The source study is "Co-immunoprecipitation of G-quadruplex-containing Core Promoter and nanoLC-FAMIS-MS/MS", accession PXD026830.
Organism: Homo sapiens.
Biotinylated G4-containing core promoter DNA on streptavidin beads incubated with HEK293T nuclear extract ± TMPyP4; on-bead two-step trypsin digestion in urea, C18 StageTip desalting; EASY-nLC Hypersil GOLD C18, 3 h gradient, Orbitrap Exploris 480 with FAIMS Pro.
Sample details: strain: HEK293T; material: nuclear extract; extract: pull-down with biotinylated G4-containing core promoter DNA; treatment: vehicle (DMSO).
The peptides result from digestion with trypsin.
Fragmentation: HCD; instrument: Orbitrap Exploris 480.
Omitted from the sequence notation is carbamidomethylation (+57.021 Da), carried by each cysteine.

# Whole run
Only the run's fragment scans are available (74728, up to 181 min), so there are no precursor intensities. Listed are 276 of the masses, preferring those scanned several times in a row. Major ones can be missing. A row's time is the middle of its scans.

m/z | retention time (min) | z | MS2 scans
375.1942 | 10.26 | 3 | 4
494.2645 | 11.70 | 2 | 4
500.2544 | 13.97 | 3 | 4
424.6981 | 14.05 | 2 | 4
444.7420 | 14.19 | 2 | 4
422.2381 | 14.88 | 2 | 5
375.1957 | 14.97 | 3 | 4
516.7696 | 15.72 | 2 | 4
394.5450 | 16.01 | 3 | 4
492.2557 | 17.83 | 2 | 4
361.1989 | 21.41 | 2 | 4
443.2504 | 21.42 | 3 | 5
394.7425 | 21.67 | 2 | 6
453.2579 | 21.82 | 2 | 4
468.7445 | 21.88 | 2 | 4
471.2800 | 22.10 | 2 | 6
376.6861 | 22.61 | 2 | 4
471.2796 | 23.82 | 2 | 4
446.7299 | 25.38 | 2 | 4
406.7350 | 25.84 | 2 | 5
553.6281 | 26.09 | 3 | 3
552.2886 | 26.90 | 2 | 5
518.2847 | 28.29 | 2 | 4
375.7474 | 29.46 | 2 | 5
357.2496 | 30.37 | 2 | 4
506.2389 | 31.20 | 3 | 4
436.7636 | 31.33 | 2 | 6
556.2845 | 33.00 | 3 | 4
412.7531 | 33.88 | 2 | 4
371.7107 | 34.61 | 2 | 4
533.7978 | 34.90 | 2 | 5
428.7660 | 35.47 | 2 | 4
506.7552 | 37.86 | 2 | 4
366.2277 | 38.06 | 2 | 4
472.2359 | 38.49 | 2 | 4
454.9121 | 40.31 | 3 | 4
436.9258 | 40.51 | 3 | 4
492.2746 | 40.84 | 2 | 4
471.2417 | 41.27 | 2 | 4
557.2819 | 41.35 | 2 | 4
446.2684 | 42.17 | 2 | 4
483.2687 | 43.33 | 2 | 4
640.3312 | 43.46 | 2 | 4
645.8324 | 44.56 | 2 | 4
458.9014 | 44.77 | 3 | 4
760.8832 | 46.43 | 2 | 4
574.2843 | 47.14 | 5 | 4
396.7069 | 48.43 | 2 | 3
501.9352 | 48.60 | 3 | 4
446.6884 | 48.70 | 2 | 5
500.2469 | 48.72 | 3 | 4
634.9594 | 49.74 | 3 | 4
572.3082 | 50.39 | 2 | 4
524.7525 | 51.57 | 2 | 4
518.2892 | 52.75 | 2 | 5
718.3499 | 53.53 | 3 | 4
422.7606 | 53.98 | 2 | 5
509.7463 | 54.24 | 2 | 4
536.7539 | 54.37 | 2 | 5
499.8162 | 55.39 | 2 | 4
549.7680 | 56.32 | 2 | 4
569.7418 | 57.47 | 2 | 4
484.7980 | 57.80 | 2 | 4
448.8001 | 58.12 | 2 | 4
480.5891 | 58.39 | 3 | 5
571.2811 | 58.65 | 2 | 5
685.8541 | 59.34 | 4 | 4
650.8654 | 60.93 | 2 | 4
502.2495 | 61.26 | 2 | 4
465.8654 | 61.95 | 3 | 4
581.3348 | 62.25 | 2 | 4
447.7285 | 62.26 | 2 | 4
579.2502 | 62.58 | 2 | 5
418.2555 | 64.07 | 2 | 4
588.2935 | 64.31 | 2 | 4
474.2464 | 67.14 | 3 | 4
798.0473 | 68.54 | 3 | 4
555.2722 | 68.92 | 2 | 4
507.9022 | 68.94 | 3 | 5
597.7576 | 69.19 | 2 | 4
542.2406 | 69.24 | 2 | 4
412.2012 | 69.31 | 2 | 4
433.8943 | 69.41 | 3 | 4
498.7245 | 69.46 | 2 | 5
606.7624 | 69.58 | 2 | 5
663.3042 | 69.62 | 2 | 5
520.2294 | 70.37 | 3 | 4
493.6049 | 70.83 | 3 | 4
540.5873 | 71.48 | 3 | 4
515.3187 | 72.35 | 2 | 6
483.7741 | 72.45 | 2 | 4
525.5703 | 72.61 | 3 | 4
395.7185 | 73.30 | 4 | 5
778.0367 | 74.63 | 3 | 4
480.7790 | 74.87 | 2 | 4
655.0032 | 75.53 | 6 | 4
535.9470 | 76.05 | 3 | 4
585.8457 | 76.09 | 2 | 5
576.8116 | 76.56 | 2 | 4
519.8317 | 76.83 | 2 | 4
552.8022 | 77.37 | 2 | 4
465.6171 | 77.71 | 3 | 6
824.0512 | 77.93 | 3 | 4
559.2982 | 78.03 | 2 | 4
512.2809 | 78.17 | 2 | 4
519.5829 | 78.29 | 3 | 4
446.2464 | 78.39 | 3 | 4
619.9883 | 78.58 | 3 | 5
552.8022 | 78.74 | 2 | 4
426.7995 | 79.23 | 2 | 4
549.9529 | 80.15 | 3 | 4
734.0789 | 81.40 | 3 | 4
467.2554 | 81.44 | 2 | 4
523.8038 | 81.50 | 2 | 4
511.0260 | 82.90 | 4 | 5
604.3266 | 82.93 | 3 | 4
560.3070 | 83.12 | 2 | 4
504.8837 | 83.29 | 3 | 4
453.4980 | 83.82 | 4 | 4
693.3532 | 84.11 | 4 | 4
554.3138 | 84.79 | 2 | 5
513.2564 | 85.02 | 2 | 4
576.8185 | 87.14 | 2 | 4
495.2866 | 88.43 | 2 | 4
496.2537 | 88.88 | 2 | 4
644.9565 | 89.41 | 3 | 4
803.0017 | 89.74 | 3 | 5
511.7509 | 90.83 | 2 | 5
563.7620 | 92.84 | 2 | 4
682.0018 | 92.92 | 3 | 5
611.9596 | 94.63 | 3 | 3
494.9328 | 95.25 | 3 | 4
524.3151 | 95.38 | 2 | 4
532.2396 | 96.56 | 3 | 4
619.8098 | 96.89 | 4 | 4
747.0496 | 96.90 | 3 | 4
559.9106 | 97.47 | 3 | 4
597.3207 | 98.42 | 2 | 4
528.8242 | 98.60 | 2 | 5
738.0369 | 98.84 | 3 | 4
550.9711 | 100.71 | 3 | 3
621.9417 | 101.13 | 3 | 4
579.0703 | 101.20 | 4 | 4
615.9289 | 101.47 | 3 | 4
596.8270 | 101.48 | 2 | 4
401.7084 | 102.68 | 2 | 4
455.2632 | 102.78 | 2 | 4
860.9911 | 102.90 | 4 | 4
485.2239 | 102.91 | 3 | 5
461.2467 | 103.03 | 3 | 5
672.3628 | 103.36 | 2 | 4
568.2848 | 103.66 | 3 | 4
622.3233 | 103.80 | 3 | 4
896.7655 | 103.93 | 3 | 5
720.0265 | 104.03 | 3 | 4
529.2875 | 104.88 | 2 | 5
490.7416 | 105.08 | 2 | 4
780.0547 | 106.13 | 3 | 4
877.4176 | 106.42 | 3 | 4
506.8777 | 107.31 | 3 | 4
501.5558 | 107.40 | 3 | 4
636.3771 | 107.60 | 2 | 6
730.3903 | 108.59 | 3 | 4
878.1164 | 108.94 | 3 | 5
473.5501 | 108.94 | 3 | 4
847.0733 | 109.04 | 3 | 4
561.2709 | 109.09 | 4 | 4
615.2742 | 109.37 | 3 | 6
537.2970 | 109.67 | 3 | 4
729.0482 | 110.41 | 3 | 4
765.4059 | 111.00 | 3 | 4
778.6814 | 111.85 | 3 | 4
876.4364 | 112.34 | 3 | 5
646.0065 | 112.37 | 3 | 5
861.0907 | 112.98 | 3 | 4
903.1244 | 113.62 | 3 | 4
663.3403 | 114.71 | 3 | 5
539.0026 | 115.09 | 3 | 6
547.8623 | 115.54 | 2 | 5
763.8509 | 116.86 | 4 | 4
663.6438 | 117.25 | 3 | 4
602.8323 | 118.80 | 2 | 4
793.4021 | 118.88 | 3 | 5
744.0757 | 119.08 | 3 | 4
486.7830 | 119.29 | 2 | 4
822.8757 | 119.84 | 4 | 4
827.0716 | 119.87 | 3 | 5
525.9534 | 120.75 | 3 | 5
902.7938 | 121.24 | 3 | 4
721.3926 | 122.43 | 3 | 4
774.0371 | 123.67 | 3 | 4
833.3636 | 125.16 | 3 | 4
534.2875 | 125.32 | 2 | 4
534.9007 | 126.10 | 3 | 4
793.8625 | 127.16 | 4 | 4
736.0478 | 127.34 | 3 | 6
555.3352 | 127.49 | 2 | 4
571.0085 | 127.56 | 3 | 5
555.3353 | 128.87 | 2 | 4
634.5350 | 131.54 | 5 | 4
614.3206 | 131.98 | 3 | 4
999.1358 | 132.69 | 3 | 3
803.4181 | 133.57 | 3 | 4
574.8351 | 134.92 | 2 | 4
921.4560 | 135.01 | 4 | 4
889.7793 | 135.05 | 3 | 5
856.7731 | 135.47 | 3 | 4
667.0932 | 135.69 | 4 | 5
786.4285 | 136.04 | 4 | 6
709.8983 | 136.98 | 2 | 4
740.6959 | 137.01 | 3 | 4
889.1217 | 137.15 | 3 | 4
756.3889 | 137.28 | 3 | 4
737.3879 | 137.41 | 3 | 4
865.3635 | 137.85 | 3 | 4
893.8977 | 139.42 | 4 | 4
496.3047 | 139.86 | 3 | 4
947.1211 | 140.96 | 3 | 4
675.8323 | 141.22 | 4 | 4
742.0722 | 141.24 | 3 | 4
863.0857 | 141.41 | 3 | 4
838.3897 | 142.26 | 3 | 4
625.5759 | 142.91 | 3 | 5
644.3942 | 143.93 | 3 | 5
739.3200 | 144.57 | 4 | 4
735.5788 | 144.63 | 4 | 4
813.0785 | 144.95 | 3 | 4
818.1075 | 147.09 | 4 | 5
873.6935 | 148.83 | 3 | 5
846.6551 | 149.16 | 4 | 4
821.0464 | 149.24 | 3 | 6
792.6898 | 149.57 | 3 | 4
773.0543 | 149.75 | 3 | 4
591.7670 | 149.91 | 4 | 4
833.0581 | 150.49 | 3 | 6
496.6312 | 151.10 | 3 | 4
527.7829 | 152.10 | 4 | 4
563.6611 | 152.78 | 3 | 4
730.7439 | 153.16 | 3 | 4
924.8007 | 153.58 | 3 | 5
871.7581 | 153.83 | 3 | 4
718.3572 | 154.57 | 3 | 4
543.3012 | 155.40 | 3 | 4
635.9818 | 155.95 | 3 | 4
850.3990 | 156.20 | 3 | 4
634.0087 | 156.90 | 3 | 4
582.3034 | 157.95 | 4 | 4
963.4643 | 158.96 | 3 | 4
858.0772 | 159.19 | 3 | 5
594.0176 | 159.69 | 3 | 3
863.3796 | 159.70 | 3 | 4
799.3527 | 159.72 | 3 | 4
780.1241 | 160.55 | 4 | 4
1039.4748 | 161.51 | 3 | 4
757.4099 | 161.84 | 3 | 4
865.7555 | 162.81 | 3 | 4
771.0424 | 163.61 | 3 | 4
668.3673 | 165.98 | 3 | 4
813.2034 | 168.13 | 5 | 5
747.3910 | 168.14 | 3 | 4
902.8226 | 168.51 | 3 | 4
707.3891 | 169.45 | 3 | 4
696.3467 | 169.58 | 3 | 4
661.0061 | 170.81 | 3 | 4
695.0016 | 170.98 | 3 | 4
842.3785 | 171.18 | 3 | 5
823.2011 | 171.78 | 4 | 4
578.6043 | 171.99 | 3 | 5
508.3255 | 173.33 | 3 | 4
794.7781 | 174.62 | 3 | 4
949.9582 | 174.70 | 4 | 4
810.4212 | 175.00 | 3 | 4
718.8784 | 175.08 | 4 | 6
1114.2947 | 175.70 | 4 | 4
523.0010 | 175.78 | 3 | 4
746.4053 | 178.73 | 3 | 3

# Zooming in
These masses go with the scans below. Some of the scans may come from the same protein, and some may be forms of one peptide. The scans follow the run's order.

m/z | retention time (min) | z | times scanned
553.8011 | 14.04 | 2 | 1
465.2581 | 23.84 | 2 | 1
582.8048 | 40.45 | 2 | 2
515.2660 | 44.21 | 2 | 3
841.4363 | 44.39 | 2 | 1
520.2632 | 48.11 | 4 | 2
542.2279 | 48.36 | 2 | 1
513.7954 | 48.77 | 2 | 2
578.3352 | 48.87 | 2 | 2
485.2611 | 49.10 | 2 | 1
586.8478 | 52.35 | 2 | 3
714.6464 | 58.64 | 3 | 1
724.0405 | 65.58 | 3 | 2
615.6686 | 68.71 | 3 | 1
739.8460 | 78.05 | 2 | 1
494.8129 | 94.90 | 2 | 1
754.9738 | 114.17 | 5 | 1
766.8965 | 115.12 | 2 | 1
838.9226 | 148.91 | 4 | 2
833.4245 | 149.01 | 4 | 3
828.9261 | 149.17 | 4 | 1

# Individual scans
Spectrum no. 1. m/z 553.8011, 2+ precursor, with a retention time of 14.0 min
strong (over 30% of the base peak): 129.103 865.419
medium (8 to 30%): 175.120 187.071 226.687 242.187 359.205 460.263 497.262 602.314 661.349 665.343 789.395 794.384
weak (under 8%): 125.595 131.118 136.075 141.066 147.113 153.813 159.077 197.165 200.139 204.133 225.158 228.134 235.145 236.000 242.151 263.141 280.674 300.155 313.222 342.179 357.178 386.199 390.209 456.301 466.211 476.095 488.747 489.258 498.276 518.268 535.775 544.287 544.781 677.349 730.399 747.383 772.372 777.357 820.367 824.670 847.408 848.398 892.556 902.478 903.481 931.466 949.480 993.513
Peak assignments: 175.120 [y(1)]; 200.139 [internal KA]; 225.158 [b(2)-17]; 242.187 [b(2)]; 313.222 [b(3)]; 359.205 [b(6)^2+]; 390.209 [y(3)]; 488.747 [y(8)-17^2+]; 497.262 [y(8)^2+]; 518.268 [y(4)]; 665.343 [y(5)]; 777.357 [y(6)-17]; 794.384 [y(6)]; 847.408 [y(7)-18]; 848.398 [y(7)-17]; 865.419 [y(7)]; 993.513 [y(8)]
Best match: LKAEFQTNR 99%

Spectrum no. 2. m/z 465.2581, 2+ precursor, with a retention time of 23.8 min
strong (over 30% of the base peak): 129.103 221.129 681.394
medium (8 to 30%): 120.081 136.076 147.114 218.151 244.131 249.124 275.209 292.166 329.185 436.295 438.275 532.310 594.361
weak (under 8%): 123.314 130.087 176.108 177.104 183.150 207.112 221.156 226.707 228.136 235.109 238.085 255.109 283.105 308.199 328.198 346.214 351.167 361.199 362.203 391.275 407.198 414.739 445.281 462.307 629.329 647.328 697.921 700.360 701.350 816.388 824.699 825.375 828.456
Peak assignments: 120.081 [imm. F]; 129.103 [y(1)-18]; 130.087 [y(1)-17]; 136.076 [imm. Y]; 147.114 [y(1)]; 207.112 [internal FS-28]; 221.129 [a(2)]; 235.109 [internal FS]; 244.131 [internal SGV]; 249.124 [b(2)]; 275.209 [y(2)]; 292.166 [internal YK]; 407.198 [internal SGVY]; 414.739 [y(7)^2+]; 438.275 [y(3)]; 594.361 [y(5)]; 681.394 [y(6)]; 828.456 [y(7)]
Best match: TFSGVYKK 99%

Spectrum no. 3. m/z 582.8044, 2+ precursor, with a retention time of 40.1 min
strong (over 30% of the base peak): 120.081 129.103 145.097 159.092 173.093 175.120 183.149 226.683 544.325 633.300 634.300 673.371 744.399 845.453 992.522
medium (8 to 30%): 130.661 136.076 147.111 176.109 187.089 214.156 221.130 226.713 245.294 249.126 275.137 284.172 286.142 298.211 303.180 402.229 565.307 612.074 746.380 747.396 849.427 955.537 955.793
Peak assignments: 120.081 [imm. F]; 145.097 [a(2)]; 173.093 [b(2)]; 175.120 [y(1)]; 221.130 [internal FT-28]; 249.126 [internal FT]; 303.180 [y(2)]; 544.325 [y(4)]; 673.371 [y(5)]; 744.399 [y(6)]; 845.453 [y(7)]; 992.522 [y(8)]
Best match: TAFTAEQLQR 99%

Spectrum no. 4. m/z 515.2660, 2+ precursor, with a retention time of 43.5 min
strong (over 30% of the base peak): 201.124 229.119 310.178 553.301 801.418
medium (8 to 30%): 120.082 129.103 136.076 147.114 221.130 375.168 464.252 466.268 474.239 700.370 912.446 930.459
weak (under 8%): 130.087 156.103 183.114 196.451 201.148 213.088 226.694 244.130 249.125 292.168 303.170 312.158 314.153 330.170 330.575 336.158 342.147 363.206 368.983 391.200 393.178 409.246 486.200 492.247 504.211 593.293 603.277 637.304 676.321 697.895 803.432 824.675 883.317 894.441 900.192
Peak assignments: 120.082 [imm. F]; 129.103 [y(1)-18]; 130.087 [y(1)-17]; 136.076 [imm. Y]; 147.114 [y(1)]; 201.124 [a(2)]; 221.130 [internal TF-28]; 229.119 [b(2)]; 244.130 [internal SGV]; 249.125 [internal TF]; 292.168 [y(2)-18]; 310.178 [y(2)]; 312.158 [b(3)-18]; 330.170 [b(3)]; 336.158 [internal TFS]; 391.200 [internal FSGV]; 393.178 [internal TFSG]; 409.246 [y(3)]; 466.268 [y(4)]; 553.301 [y(5)]; 603.277 [b(6)-18]; 700.370 [y(6)]; 801.418 [y(7)]; 912.446 [y(8)-18]; 930.459 [y(8)]
Best match: VETFSGVYK 99%

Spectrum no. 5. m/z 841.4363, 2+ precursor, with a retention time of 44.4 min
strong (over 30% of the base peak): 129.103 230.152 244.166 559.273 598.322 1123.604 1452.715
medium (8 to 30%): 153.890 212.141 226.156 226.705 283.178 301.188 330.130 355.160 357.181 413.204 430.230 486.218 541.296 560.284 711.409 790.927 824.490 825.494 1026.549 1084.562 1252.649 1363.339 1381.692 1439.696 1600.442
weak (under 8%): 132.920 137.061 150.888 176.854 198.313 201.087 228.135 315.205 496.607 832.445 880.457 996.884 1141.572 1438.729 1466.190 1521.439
Peak assignments: 129.103 [y(1)-18]; 201.087 [internal AE]; 212.141 [b(2)-18]; 226.156 [y(2)-18]; 230.152 [b(2)]; 244.166 [y(2)]; 283.178 [b(3)-18]; 301.188 [b(3)]; 315.205 [y(3)]; 330.130 [internal AEE]; 355.160 [internal GPEA]; 413.204 [b(4)-17]; 430.230 [b(4)]; 541.296 [y(5)]; 559.273 [b(5)]; 598.322 [y(6)]; 711.409 [y(7)]; 790.927 [y(15)^2+]; 824.490 [y(8)]; 832.445 [precursor-18^2+]; 1026.549 [y(10)]; 1084.562 [b(10)]; 1123.604 [y(11)]; 1141.572 [b(11)]; 1252.649 [y(12)]; 1381.692 [y(13)]; 1438.729 [b(14)]; 1452.715 [y(14)]
Best match: TKAEEPSDLIGPEAPK 99%

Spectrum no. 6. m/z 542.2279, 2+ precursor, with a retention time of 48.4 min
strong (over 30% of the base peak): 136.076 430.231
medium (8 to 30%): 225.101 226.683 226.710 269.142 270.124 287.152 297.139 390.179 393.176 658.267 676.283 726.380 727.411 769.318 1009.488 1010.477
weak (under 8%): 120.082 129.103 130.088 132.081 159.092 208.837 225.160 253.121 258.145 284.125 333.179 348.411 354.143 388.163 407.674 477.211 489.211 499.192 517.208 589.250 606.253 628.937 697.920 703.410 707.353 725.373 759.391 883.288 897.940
Peak assignments: 136.076 [imm. Y]; 159.092 [imm. W]; 253.121 [y(2)]; 287.152 [a(2)]; 297.139 [b(2)-18]; 354.143 [internal ESH]; 388.163 [internal SHY]; 390.179 [y(3)]; 477.211 [y(4)]; 517.208 [internal YESH]; 606.253 [y(5)]; 769.318 [y(6)]
Best match: QWYESHYA 90%

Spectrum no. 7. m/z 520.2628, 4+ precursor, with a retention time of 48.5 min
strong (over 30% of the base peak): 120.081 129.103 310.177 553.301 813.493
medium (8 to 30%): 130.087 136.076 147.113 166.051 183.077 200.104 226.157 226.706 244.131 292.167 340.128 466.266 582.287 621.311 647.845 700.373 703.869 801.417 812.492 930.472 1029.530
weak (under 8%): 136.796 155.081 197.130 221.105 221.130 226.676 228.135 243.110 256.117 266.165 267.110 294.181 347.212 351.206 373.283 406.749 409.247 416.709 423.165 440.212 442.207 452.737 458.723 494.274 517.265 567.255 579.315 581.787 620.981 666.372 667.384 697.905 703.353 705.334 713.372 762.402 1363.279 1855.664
Relative to scan 4, the neutral mass is about 1048.50 Da heavier. The peaks in common include that scan's y(1), y(2), y(3), y(4), y(5), y(6) and y(7).
Peak assignments: 120.081 [imm. F]; 129.103 [y(1)-18]; 130.087 [y(1)-17]; 136.076 [imm. Y]; 147.113 [y(1)]; 183.077 [b(2)-17]; 200.104 [b(2)]; 244.131 [internal SGV]; 292.167 [y(2)-18]; 310.177 [y(2)]; 409.247 [y(3)]; 442.207 [b(4)]; 466.266 [y(4)]; 494.274 [internal VEHK]; 553.301 [y(5)]; 579.315 [y(10)^2+]; 647.845 [y(11)^2+]; 700.373 [y(6)]; 801.417 [y(7)]; 1029.530 [y(9)]
Best match: AQQNNVEHKVETFSGVYK 99%

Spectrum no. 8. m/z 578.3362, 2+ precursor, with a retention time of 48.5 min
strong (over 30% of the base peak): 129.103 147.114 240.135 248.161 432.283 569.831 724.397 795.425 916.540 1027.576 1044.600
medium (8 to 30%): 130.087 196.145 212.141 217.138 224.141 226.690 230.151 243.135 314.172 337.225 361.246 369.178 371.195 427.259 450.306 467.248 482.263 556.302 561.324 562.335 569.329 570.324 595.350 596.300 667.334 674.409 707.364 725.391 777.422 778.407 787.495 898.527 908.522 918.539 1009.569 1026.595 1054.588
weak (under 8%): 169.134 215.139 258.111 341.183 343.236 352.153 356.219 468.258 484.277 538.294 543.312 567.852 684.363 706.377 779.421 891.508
Peak assignments: 129.103 [y(1)-18]; 130.087 [y(1)-17]; 147.114 [y(1)]; 212.141 [a(2)]; 215.139 [internal LT]; 230.151 [y(2)-18]; 240.135 [b(2)]; 243.135 [internal EL]; 248.161 [y(2)]; 314.172 [internal LEA]; 341.183 [a(3)]; 343.236 [y(3)-18]; 352.153 [b(3)-17]; 356.219 [internal ELL]; 361.246 [y(3)]; 369.178 [b(3)]; 427.259 [internal LLEA]; 432.283 [y(4)]; 482.263 [b(4)]; 543.312 [y(5)-18]; 561.324 [y(5)]; 569.329 [precursor-18^2+]; 595.350 [b(5)]; 674.409 [y(6)]; 706.377 [b(6)-18]; 707.364 [b(6)-17]; 724.397 [b(6)]; 777.422 [b(7)-18]; 778.407 [b(7)-17]; 787.495 [y(7)]; 795.425 [b(7)]; 898.527 [y(8)-18]; 908.522 [b(8)]; 916.540 [y(8)]; 1009.569 [b(9)]; 1027.576 [y(9)]
Best match: KQ[-17.0265]ELLEALTK 75%

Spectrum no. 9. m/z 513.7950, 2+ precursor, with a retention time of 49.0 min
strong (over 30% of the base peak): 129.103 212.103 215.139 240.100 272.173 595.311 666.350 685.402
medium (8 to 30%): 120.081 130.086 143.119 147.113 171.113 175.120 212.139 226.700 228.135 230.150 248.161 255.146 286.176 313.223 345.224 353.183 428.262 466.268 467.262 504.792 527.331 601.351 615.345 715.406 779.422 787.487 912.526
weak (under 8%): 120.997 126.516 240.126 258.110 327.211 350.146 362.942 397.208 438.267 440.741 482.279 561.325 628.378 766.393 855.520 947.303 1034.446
Peak assignments: 129.103 [y(1)-18]; 130.086 [y(1)-17]; 147.113 [y(1)]; 212.103 [a(2)]; 230.150 [y(2)-18]; 240.100 [b(2)]; 248.161 [y(2)]; 286.176 [internal ALT]; 353.183 [b(3)]; 466.268 [b(4)]; 504.792 [precursor-18^2+]; 561.325 [y(5)]; 595.311 [b(5)]; 666.350 [b(6)]; 779.422 [b(7)]; 787.487 [y(7)]
Best match: QE[-18.0106]LLEALTK 50%; or QELLEALT[-18.0106]K 30%
Too few site-determining ions to place the modification firmly.

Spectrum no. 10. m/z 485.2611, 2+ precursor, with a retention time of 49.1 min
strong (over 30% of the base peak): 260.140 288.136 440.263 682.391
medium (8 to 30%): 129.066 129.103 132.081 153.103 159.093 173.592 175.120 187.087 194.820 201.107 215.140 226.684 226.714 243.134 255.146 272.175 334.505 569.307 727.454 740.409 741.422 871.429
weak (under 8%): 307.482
Peak assignments: 159.093 [imm. W]; 175.120 [y(1)]; 215.140 [internal LE-28]; 243.134 [internal LE]; 255.146 [y(2)-17]; 260.140 [a(2)]; 272.175 [y(2)]; 288.136 [b(2)]; 440.263 [y(4)]; 569.307 [y(5)]; 682.391 [y(6)]
Best match: TWLEPAPR 99%

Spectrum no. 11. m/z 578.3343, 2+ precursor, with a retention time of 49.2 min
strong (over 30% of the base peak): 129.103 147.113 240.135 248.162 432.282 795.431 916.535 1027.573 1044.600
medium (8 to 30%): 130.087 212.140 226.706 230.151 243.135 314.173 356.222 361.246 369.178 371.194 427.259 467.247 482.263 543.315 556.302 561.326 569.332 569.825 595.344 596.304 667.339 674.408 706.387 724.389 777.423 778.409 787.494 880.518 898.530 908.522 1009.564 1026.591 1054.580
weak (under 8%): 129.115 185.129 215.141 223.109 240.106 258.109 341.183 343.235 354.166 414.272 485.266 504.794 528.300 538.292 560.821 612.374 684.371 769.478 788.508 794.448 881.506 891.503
Peak assignments: 129.103 [y(1)-18]; 130.087 [y(1)-17]; 147.113 [y(1)]; 185.129 [internal AL]; 212.140 [a(2)]; 215.141 [internal LT]; 223.109 [b(2)-17]; 230.151 [y(2)-18]; 240.135 [b(2)]; 243.135 [internal EL]; 248.162 [y(2)]; 314.173 [internal LEA]; 341.183 [a(3)]; 343.235 [y(3)-18]; 354.166 [internal Q[-17.0265]EL]; 356.222 [internal ELL]; 361.246 [y(3)]; 369.178 [b(3)]; 414.272 [y(4)-18]; 427.259 [internal LLEA]; 432.282 [y(4)]; 482.263 [b(4)]; 485.266 [internal ELLE]; 543.315 [y(5)-18]; 561.326 [y(5)]; 569.332 [precursor-18^2+]; 569.825 [precursor-17^2+]; 595.344 [b(5)]; 674.408 [y(6)]; 706.387 [b(6)-18]; 724.389 [b(6)]; 769.478 [y(7)-18]; 777.423 [b(7)-18]; 778.409 [b(7)-17]; 787.494 [y(7)]; 795.431 [b(7)]; 880.518 [a(8)]; 898.530 [y(8)-18]; 908.522 [b(8)]; 916.535 [y(8)]; 1009.564 [b(9)]; 1027.573 [y(9)]
Best match: KQ[-17.0265]ELLEALTK 75%

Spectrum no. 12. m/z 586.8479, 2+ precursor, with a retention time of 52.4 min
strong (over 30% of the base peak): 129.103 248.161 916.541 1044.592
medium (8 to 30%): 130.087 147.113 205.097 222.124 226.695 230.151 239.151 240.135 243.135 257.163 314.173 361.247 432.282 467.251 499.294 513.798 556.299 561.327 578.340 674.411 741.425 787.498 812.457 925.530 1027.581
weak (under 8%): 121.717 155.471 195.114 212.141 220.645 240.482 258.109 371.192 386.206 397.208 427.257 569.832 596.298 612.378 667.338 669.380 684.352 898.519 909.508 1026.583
Peak assignments: 129.103 [y(1)-18]; 130.087 [y(1)-17]; 147.113 [y(1)]; 230.151 [y(2)-18]; 239.151 [b(2)-18]; 240.135 [b(2)-17]; 243.135 [internal EL]; 248.161 [y(2)]; 257.163 [b(2)]; 258.109 [internal QE]; 314.173 [internal LEA]; 361.247 [y(3)]; 371.192 [internal QEL]; 386.206 [b(3)]; 427.257 [internal LLEA]; 432.282 [y(4)]; 499.294 [b(4)]; 513.798 [b(9)^2+]; 561.327 [y(5)]; 578.340 [precursor-17^2+]; 612.378 [b(5)]; 674.411 [y(6)]; 741.425 [b(6)]; 787.498 [y(7)]; 812.457 [b(7)]; 898.519 [y(8)-18]; 916.541 [y(8)]; 925.530 [b(8)]; 1026.583 [b(9)]; 1027.581 [y(9)-17]; 1044.592 [y(9)]
Best match: KQELLEALTK 99%

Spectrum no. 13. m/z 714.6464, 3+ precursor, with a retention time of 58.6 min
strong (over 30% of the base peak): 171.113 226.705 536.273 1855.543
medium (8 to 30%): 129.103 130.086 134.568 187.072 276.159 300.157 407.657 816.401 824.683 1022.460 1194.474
Peak assignments: 129.103 [y(1)-18]; 130.086 [y(1)-17]; 171.113 [b(2)]; 276.159 [y(2)]; 300.157 [b(3)]
Best match: LGEESMEGDEHIHSEVSEK 60%

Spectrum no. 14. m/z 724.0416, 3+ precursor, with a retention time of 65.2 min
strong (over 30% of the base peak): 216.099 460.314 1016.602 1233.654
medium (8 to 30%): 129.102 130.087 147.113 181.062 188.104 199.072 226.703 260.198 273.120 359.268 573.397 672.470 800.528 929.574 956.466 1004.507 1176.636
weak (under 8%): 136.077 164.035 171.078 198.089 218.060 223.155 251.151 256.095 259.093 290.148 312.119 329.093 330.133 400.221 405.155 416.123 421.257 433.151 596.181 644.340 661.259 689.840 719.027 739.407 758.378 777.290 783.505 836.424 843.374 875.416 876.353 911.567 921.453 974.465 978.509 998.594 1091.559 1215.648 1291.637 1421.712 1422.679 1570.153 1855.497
Peak assignments: 129.102 [y(1)-18]; 130.087 [y(1)-17]; 136.077 [imm. Y]; 147.113 [y(1)]; 188.104 [a(2)]; 198.089 [b(2)-18]; 199.072 [b(2)-17]; 216.099 [b(2)]; 400.221 [b(4)]; 421.257 [internal LAVH]; 644.340 [y(6)]; 758.378 [y(7)]; 836.424 [y(15)^2+]; 921.453 [y(8)]; 1091.559 [y(10)]; 1421.712 [y(13)]
Best match: NTLAVHLMAQGLYNHSTTAK 90%
Likely co-fragmented peptide: SQGCSEQVLTVLK/2 at m/z 724.87, with 260.198 [y(2)]; 273.120 [b(3)]; 359.268 [y(3)]; 433.151 [b(4)]; 460.314 [y(4)]; 573.397 [y(5)]; 672.470 [y(6)]; 777.290 [b(7)]; 800.528 [y(7)]; 876.353 [b(8)]; 929.574 [y(8)]; 1016.602 [y(9)]; 1176.636 [y(10)]; 1233.654 [y(11)]

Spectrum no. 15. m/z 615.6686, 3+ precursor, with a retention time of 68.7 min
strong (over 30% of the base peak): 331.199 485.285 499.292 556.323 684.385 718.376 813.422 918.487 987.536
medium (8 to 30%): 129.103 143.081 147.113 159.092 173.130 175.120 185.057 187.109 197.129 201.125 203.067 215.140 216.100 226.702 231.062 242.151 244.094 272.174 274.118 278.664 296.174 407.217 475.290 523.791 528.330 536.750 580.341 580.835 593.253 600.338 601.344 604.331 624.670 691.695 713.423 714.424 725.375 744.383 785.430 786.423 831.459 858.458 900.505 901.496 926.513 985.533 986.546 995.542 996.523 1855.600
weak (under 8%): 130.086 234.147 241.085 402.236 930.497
Peak assignments: 129.103 [y(1)-18]; 130.086 [y(1)-17]; 147.113 [y(1)]; 278.664 [b(5)^2+]; 407.217 [b(7)^2+]; 475.290 [y(4)]; 485.285 [b(4)]; 528.330 [a(5)]; 556.323 [b(5)]; 604.331 [y(5)]; 684.385 [b(6)]; 718.376 [y(6)]; 785.430 [a(7)]; 813.422 [b(7)]; 831.459 [y(7)]; 918.487 [y(8)]; 926.513 [b(8)]; 995.542 [b(9)-18]; 996.523 [b(9)-17]
Best match: RQSLAQELSLNESQIK via the M+1 peak 99%

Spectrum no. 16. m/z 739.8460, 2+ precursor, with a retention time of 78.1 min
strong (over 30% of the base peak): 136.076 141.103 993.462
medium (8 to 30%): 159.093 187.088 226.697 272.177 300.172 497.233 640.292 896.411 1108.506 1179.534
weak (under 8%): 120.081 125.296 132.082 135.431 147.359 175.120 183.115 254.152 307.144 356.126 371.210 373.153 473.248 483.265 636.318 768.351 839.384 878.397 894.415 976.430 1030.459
Peak assignments: 120.081 [imm. F]; 159.093 [imm. W]; 175.120 [y(1)]; 272.177 [a(2)]; 300.172 [b(2)]; 371.210 [b(3)]; 373.153 [internal WAD]; 497.233 [y(9)^2+]; 640.292 [y(5)]; 768.351 [y(6)]; 839.384 [y(7)]; 878.397 [y(8)-18]; 896.411 [y(8)]; 976.430 [y(9)-17]; 993.462 [y(9)]; 1179.534 [y(11)]
Best match: LWADPGAQACFSR 99%

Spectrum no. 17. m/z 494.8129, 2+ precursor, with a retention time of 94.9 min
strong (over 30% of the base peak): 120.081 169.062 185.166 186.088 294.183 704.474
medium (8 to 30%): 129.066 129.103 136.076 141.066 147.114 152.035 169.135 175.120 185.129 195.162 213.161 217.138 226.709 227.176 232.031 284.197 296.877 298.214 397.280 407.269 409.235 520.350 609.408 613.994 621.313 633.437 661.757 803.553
Peak assignments: 120.081 [imm. F]; 129.103 [y(1)-18]; 147.114 [y(1)]; 169.062 [b(2)-17]; 185.129 [internal AI]; 186.088 [b(2)]; 227.176 [internal IL]; 284.197 [internal VAI]; 294.183 [y(2)]; 298.214 [internal AIL]; 407.269 [y(3)]; 520.350 [y(4)]; 633.437 [y(5)]; 704.474 [y(6)]; 803.553 [y(7)]
Best match: GQVAILLFK 99%

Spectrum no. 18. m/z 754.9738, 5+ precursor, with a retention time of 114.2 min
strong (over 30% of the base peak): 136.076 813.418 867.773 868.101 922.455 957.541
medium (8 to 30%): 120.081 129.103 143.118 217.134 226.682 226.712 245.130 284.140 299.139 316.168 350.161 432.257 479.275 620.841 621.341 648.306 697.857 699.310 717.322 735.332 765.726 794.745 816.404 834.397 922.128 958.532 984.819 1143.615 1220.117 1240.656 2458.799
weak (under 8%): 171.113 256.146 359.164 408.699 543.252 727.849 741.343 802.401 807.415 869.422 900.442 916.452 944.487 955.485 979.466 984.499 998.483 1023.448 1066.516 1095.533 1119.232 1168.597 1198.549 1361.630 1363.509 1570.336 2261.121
Peak assignments: 120.081 [imm. F]; 136.076 [imm. Y]; 143.118 [a(2)]; 171.113 [b(2)]; 316.168 [internal PFA]; 432.257 [y(3)]; 479.275 [y(8)^2+]; 620.841 [y(10)^2+]; 621.341 [y(10)^2+ 13C]; 648.306 [internal PYGSDK]; 813.418 [y(21)^3+]; 867.773 [y(22)^3+]; 868.101 [y(22)^3+ 13C]; 922.128 [y(23)^3+]; 922.455 [y(23)^3+ 13C]; 944.487 [y(16)^2+]; 957.541 [y(8)]; 1143.615 [y(9)]
Best match: GIPFASASSSVYYGSYSRPYGSDKPWPSLLDKER via the M+3 peak 90%

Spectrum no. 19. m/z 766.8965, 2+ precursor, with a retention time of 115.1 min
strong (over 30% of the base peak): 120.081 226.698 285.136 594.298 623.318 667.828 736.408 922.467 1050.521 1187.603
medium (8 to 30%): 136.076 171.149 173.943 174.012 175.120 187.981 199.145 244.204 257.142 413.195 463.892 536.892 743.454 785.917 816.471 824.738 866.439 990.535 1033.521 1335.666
Peak assignments: 120.081 [imm. F]; 136.076 [imm. Y]; 171.149 [a(2)]; 175.120 [y(1)]; 199.145 [b(2)]; 257.142 [internal FH-28]; 285.136 [internal FH]; 413.195 [internal FHQ]; 594.298 [y(10)^2+]; 623.318 [y(5)]; 667.828 [y(11)^2+]; 736.408 [y(6)]; 922.467 [y(8)]; 1050.521 [y(9)]
Best match: VVFHQADIGEYVR 99%

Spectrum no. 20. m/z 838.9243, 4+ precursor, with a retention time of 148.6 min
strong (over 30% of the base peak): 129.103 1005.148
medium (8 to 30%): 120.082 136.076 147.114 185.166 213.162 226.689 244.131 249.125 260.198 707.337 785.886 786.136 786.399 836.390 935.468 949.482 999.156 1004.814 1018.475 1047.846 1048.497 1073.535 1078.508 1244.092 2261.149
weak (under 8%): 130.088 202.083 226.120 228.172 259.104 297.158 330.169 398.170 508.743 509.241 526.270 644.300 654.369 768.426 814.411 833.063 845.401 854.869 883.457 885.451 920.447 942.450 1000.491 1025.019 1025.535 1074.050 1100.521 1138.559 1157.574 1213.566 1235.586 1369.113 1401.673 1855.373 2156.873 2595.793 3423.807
Peak assignments: 120.082 [imm. F]; 129.103 [y(1)-18]; 130.088 [y(1)-17]; 147.114 [y(1)]; 185.166 [a(2)]; 213.162 [b(2)]; 260.198 [y(2)]; 398.170 [internal PNGE]; 707.337 [y(6)]; 785.886 [b(14)^2+]; 814.411 [b(15)^2+]; 836.390 [y(7)]; 883.457 [y(16)-17^2+]; 935.468 [y(17)^2+]; 949.482 [y(8)]; 1004.814 [y(27)^3+]; 1005.148 [y(27)^3+ 13C]; 1073.535 [y(19)^2+]; 1213.566 [y(10)]; 1235.586 [y(22)-17^2+]; 1244.092 [y(22)^2+]
Best match: IVKPNGEKPDEFESGISQALLELEMNSDLK, carrying a sodium ion in place of a proton (+21.982 Da) at an undetermined site 40%

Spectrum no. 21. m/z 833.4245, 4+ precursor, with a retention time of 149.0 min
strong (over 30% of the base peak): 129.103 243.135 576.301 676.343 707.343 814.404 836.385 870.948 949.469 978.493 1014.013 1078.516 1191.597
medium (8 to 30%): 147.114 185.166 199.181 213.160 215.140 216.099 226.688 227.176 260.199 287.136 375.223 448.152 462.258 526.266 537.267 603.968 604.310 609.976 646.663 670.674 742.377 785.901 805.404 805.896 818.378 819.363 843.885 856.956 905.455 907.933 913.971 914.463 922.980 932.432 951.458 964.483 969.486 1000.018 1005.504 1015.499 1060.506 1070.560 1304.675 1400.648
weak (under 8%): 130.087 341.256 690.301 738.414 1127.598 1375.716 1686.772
Peak assignments: 129.103 [y(1)-18]; 130.087 [y(1)-17]; 147.114 [y(1)]; 185.166 [a(2)]; 199.181 [internal LL-28]; 213.160 [b(2)]; 215.140 [internal LE-28]; 216.099 [internal SQ]; 227.176 [internal LL]; 243.135 [internal LE]; 260.199 [y(2)]; 287.136 [internal SQA]; 341.256 [b(3)]; 375.223 [y(3)]; 448.152 [internal MNSD]; 462.258 [y(4)]; 526.266 [internal PNGEK]; 576.301 [y(5)]; 609.976 [b(17)^3+]; 676.343 [b(19)^3+]; 707.343 [y(6)]; 738.414 [b(7)]; 742.377 [b(13)^2+]; 785.901 [b(14)^2+]; 805.404 [b(15)-18^2+]; 805.896 [b(15)-17^2+]; 814.404 [b(15)^2+]; 818.378 [y(7)-18]; 819.363 [y(7)-17]; 836.385 [y(7)]; 870.948 [b(16)^2+]; 905.455 [b(17)-18^2+]; 914.463 [b(17)^2+]; 949.469 [y(8)]; 969.486 [b(18)-18^2+]; 978.493 [b(18)^2+]; 1005.504 [b(19)-17^2+]; 1014.013 [b(19)^2+]; 1060.506 [y(9)-18]; 1070.560 [b(20)^2+]; 1078.516 [y(9)]; 1191.597 [y(10)]; 1304.675 [y(11)]; 1375.716 [y(12)]
Best match: IVKPNGEKPDEFESGISQALLELEMNSDLK 99%

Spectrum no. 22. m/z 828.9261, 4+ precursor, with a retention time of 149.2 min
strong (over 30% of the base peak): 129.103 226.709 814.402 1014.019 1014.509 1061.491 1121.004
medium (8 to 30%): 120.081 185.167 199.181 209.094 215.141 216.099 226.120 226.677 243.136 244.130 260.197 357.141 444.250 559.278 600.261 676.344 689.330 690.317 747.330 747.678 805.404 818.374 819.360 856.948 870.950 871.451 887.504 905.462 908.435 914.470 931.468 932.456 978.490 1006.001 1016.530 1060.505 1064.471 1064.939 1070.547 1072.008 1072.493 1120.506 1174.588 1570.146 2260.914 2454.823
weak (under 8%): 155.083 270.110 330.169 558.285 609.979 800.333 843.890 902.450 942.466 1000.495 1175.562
Peak assignments: 120.081 [imm. F]; 129.103 [y(1)-18]; 185.167 [a(2)]; 260.197 [y(2)]; 444.250 [y(4)]; 558.285 [y(5)]; 609.979 [b(17)^3+]; 676.344 [b(19)^3+]; 689.330 [y(6)]; 805.404 [b(15)-18^2+]; 814.402 [b(15)^2+]; 818.374 [y(7)]; 870.950 [b(16)^2+]; 871.451 [b(16)^2+ 13C]; 905.462 [b(17)-18^2+]; 914.470 [b(17)^2+]; 931.468 [y(8)]; 978.490 [b(18)^2+]; 1014.019 [b(19)^2+]; 1060.505 [y(9)]; 1070.547 [b(20)^2+]; 1175.562 [y(21)^2+]
Best match: IVKPNGEKPDEFESGISQALLELEMNS[-18.0106]DLK 20%; or IVKPNGEKPDEFESGISQALLELEMNSD[-18.0106]LK 15%
Too few site-determining ions to place the modification firmly.

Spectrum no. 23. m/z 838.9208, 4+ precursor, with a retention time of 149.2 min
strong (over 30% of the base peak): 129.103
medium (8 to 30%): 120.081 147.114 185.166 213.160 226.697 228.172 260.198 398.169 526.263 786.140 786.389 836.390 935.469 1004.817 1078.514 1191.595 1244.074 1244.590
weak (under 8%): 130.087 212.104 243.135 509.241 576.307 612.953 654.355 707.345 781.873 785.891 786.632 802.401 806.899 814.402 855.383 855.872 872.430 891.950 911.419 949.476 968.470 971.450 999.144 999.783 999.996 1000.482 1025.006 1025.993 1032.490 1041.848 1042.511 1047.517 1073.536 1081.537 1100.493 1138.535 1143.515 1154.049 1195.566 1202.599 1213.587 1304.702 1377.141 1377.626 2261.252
Peak assignments: -
Best match: no confident match

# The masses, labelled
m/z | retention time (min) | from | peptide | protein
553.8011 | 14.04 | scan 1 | LKAEFQTNR | EN2
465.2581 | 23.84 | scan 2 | TFSGVYKK | RPS7
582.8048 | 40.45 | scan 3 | TAFTAEQLQR | EN2 (or a close relative)
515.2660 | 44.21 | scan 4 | VETFSGVYK | RPS7
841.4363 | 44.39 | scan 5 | TKAEEPSDLIGPEAPK | NKAP
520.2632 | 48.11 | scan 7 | AQQNNVEHKVETFSGVYK | RPS7
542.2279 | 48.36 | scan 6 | QWYESHYA | RPS8
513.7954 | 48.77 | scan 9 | QE[-18.0106]LLEALTK (only a guess) | XRCC6, if the peptide is right
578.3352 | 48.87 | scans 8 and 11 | KQ[-17.0265]ELLEALTK (uncertain) | XRCC6, if the peptide is right
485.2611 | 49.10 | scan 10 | TWLEPAPR | HOXB9
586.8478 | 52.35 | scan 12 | KQELLEALTK | XRCC6
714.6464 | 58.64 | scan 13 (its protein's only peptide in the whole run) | LGEESMEGDEHIHSEVSEK (uncertain) | BNC2, if the peptide is right (rests on one peptide)
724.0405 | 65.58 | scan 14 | NTLAVHLMAQGLYNHSTTAK | EN2
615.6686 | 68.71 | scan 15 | RQSLAQELSLNESQIK via the M+1 peak | EN2
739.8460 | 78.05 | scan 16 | LWADPGAQACFSR | GNAZ
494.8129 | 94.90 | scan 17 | GQVAILLFK | DYNLL1 (or a close relative)
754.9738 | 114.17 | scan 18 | GIPFASASSSVYYGSYSRPYGSDKPWPSLLDKER via the M+3 peak | NKAP
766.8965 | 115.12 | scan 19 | VVFHQADIGEYVR | NIP7
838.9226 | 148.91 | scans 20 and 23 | IVKPNGEKPDEFESGISQALLELEMNSDLK plus a sodium ion in place of a proton (+21.982 Da), site not determined (only a guess) | RPS7, if the peptide is right
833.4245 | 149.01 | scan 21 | IVKPNGEKPDEFESGISQALLELEMNSDLK | RPS7
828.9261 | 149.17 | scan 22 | IVKPNGEKPDEFESGISQALLELEMNS[-18.0106]DLK (only a guess) | RPS7, if the peptide is right

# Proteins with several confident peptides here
- Scans 1, 3, 14 and 15: 4 peptides of Homeobox protein engrailed-2 (EN2, P19622). These scans cover residues 249-267, 274-289 and 307-326 of its 333 residues. 1 of the peptides could also come from a close relative.
- Scans 2, 4, 7 and 21: 4 peptides of Small ribosomal subunit protein eS7 (RPS7, P62081). These scans cover residues 8-37 and 161-179 of its 194 residues. Scans 20 and 22 may belong here too.
- Scans 5 and 18: 2 peptides of NF-kappa-B-activating protein (NKAP, Q8N5F7). These scans cover residues 89-122 and 282-297 of its 415 residues.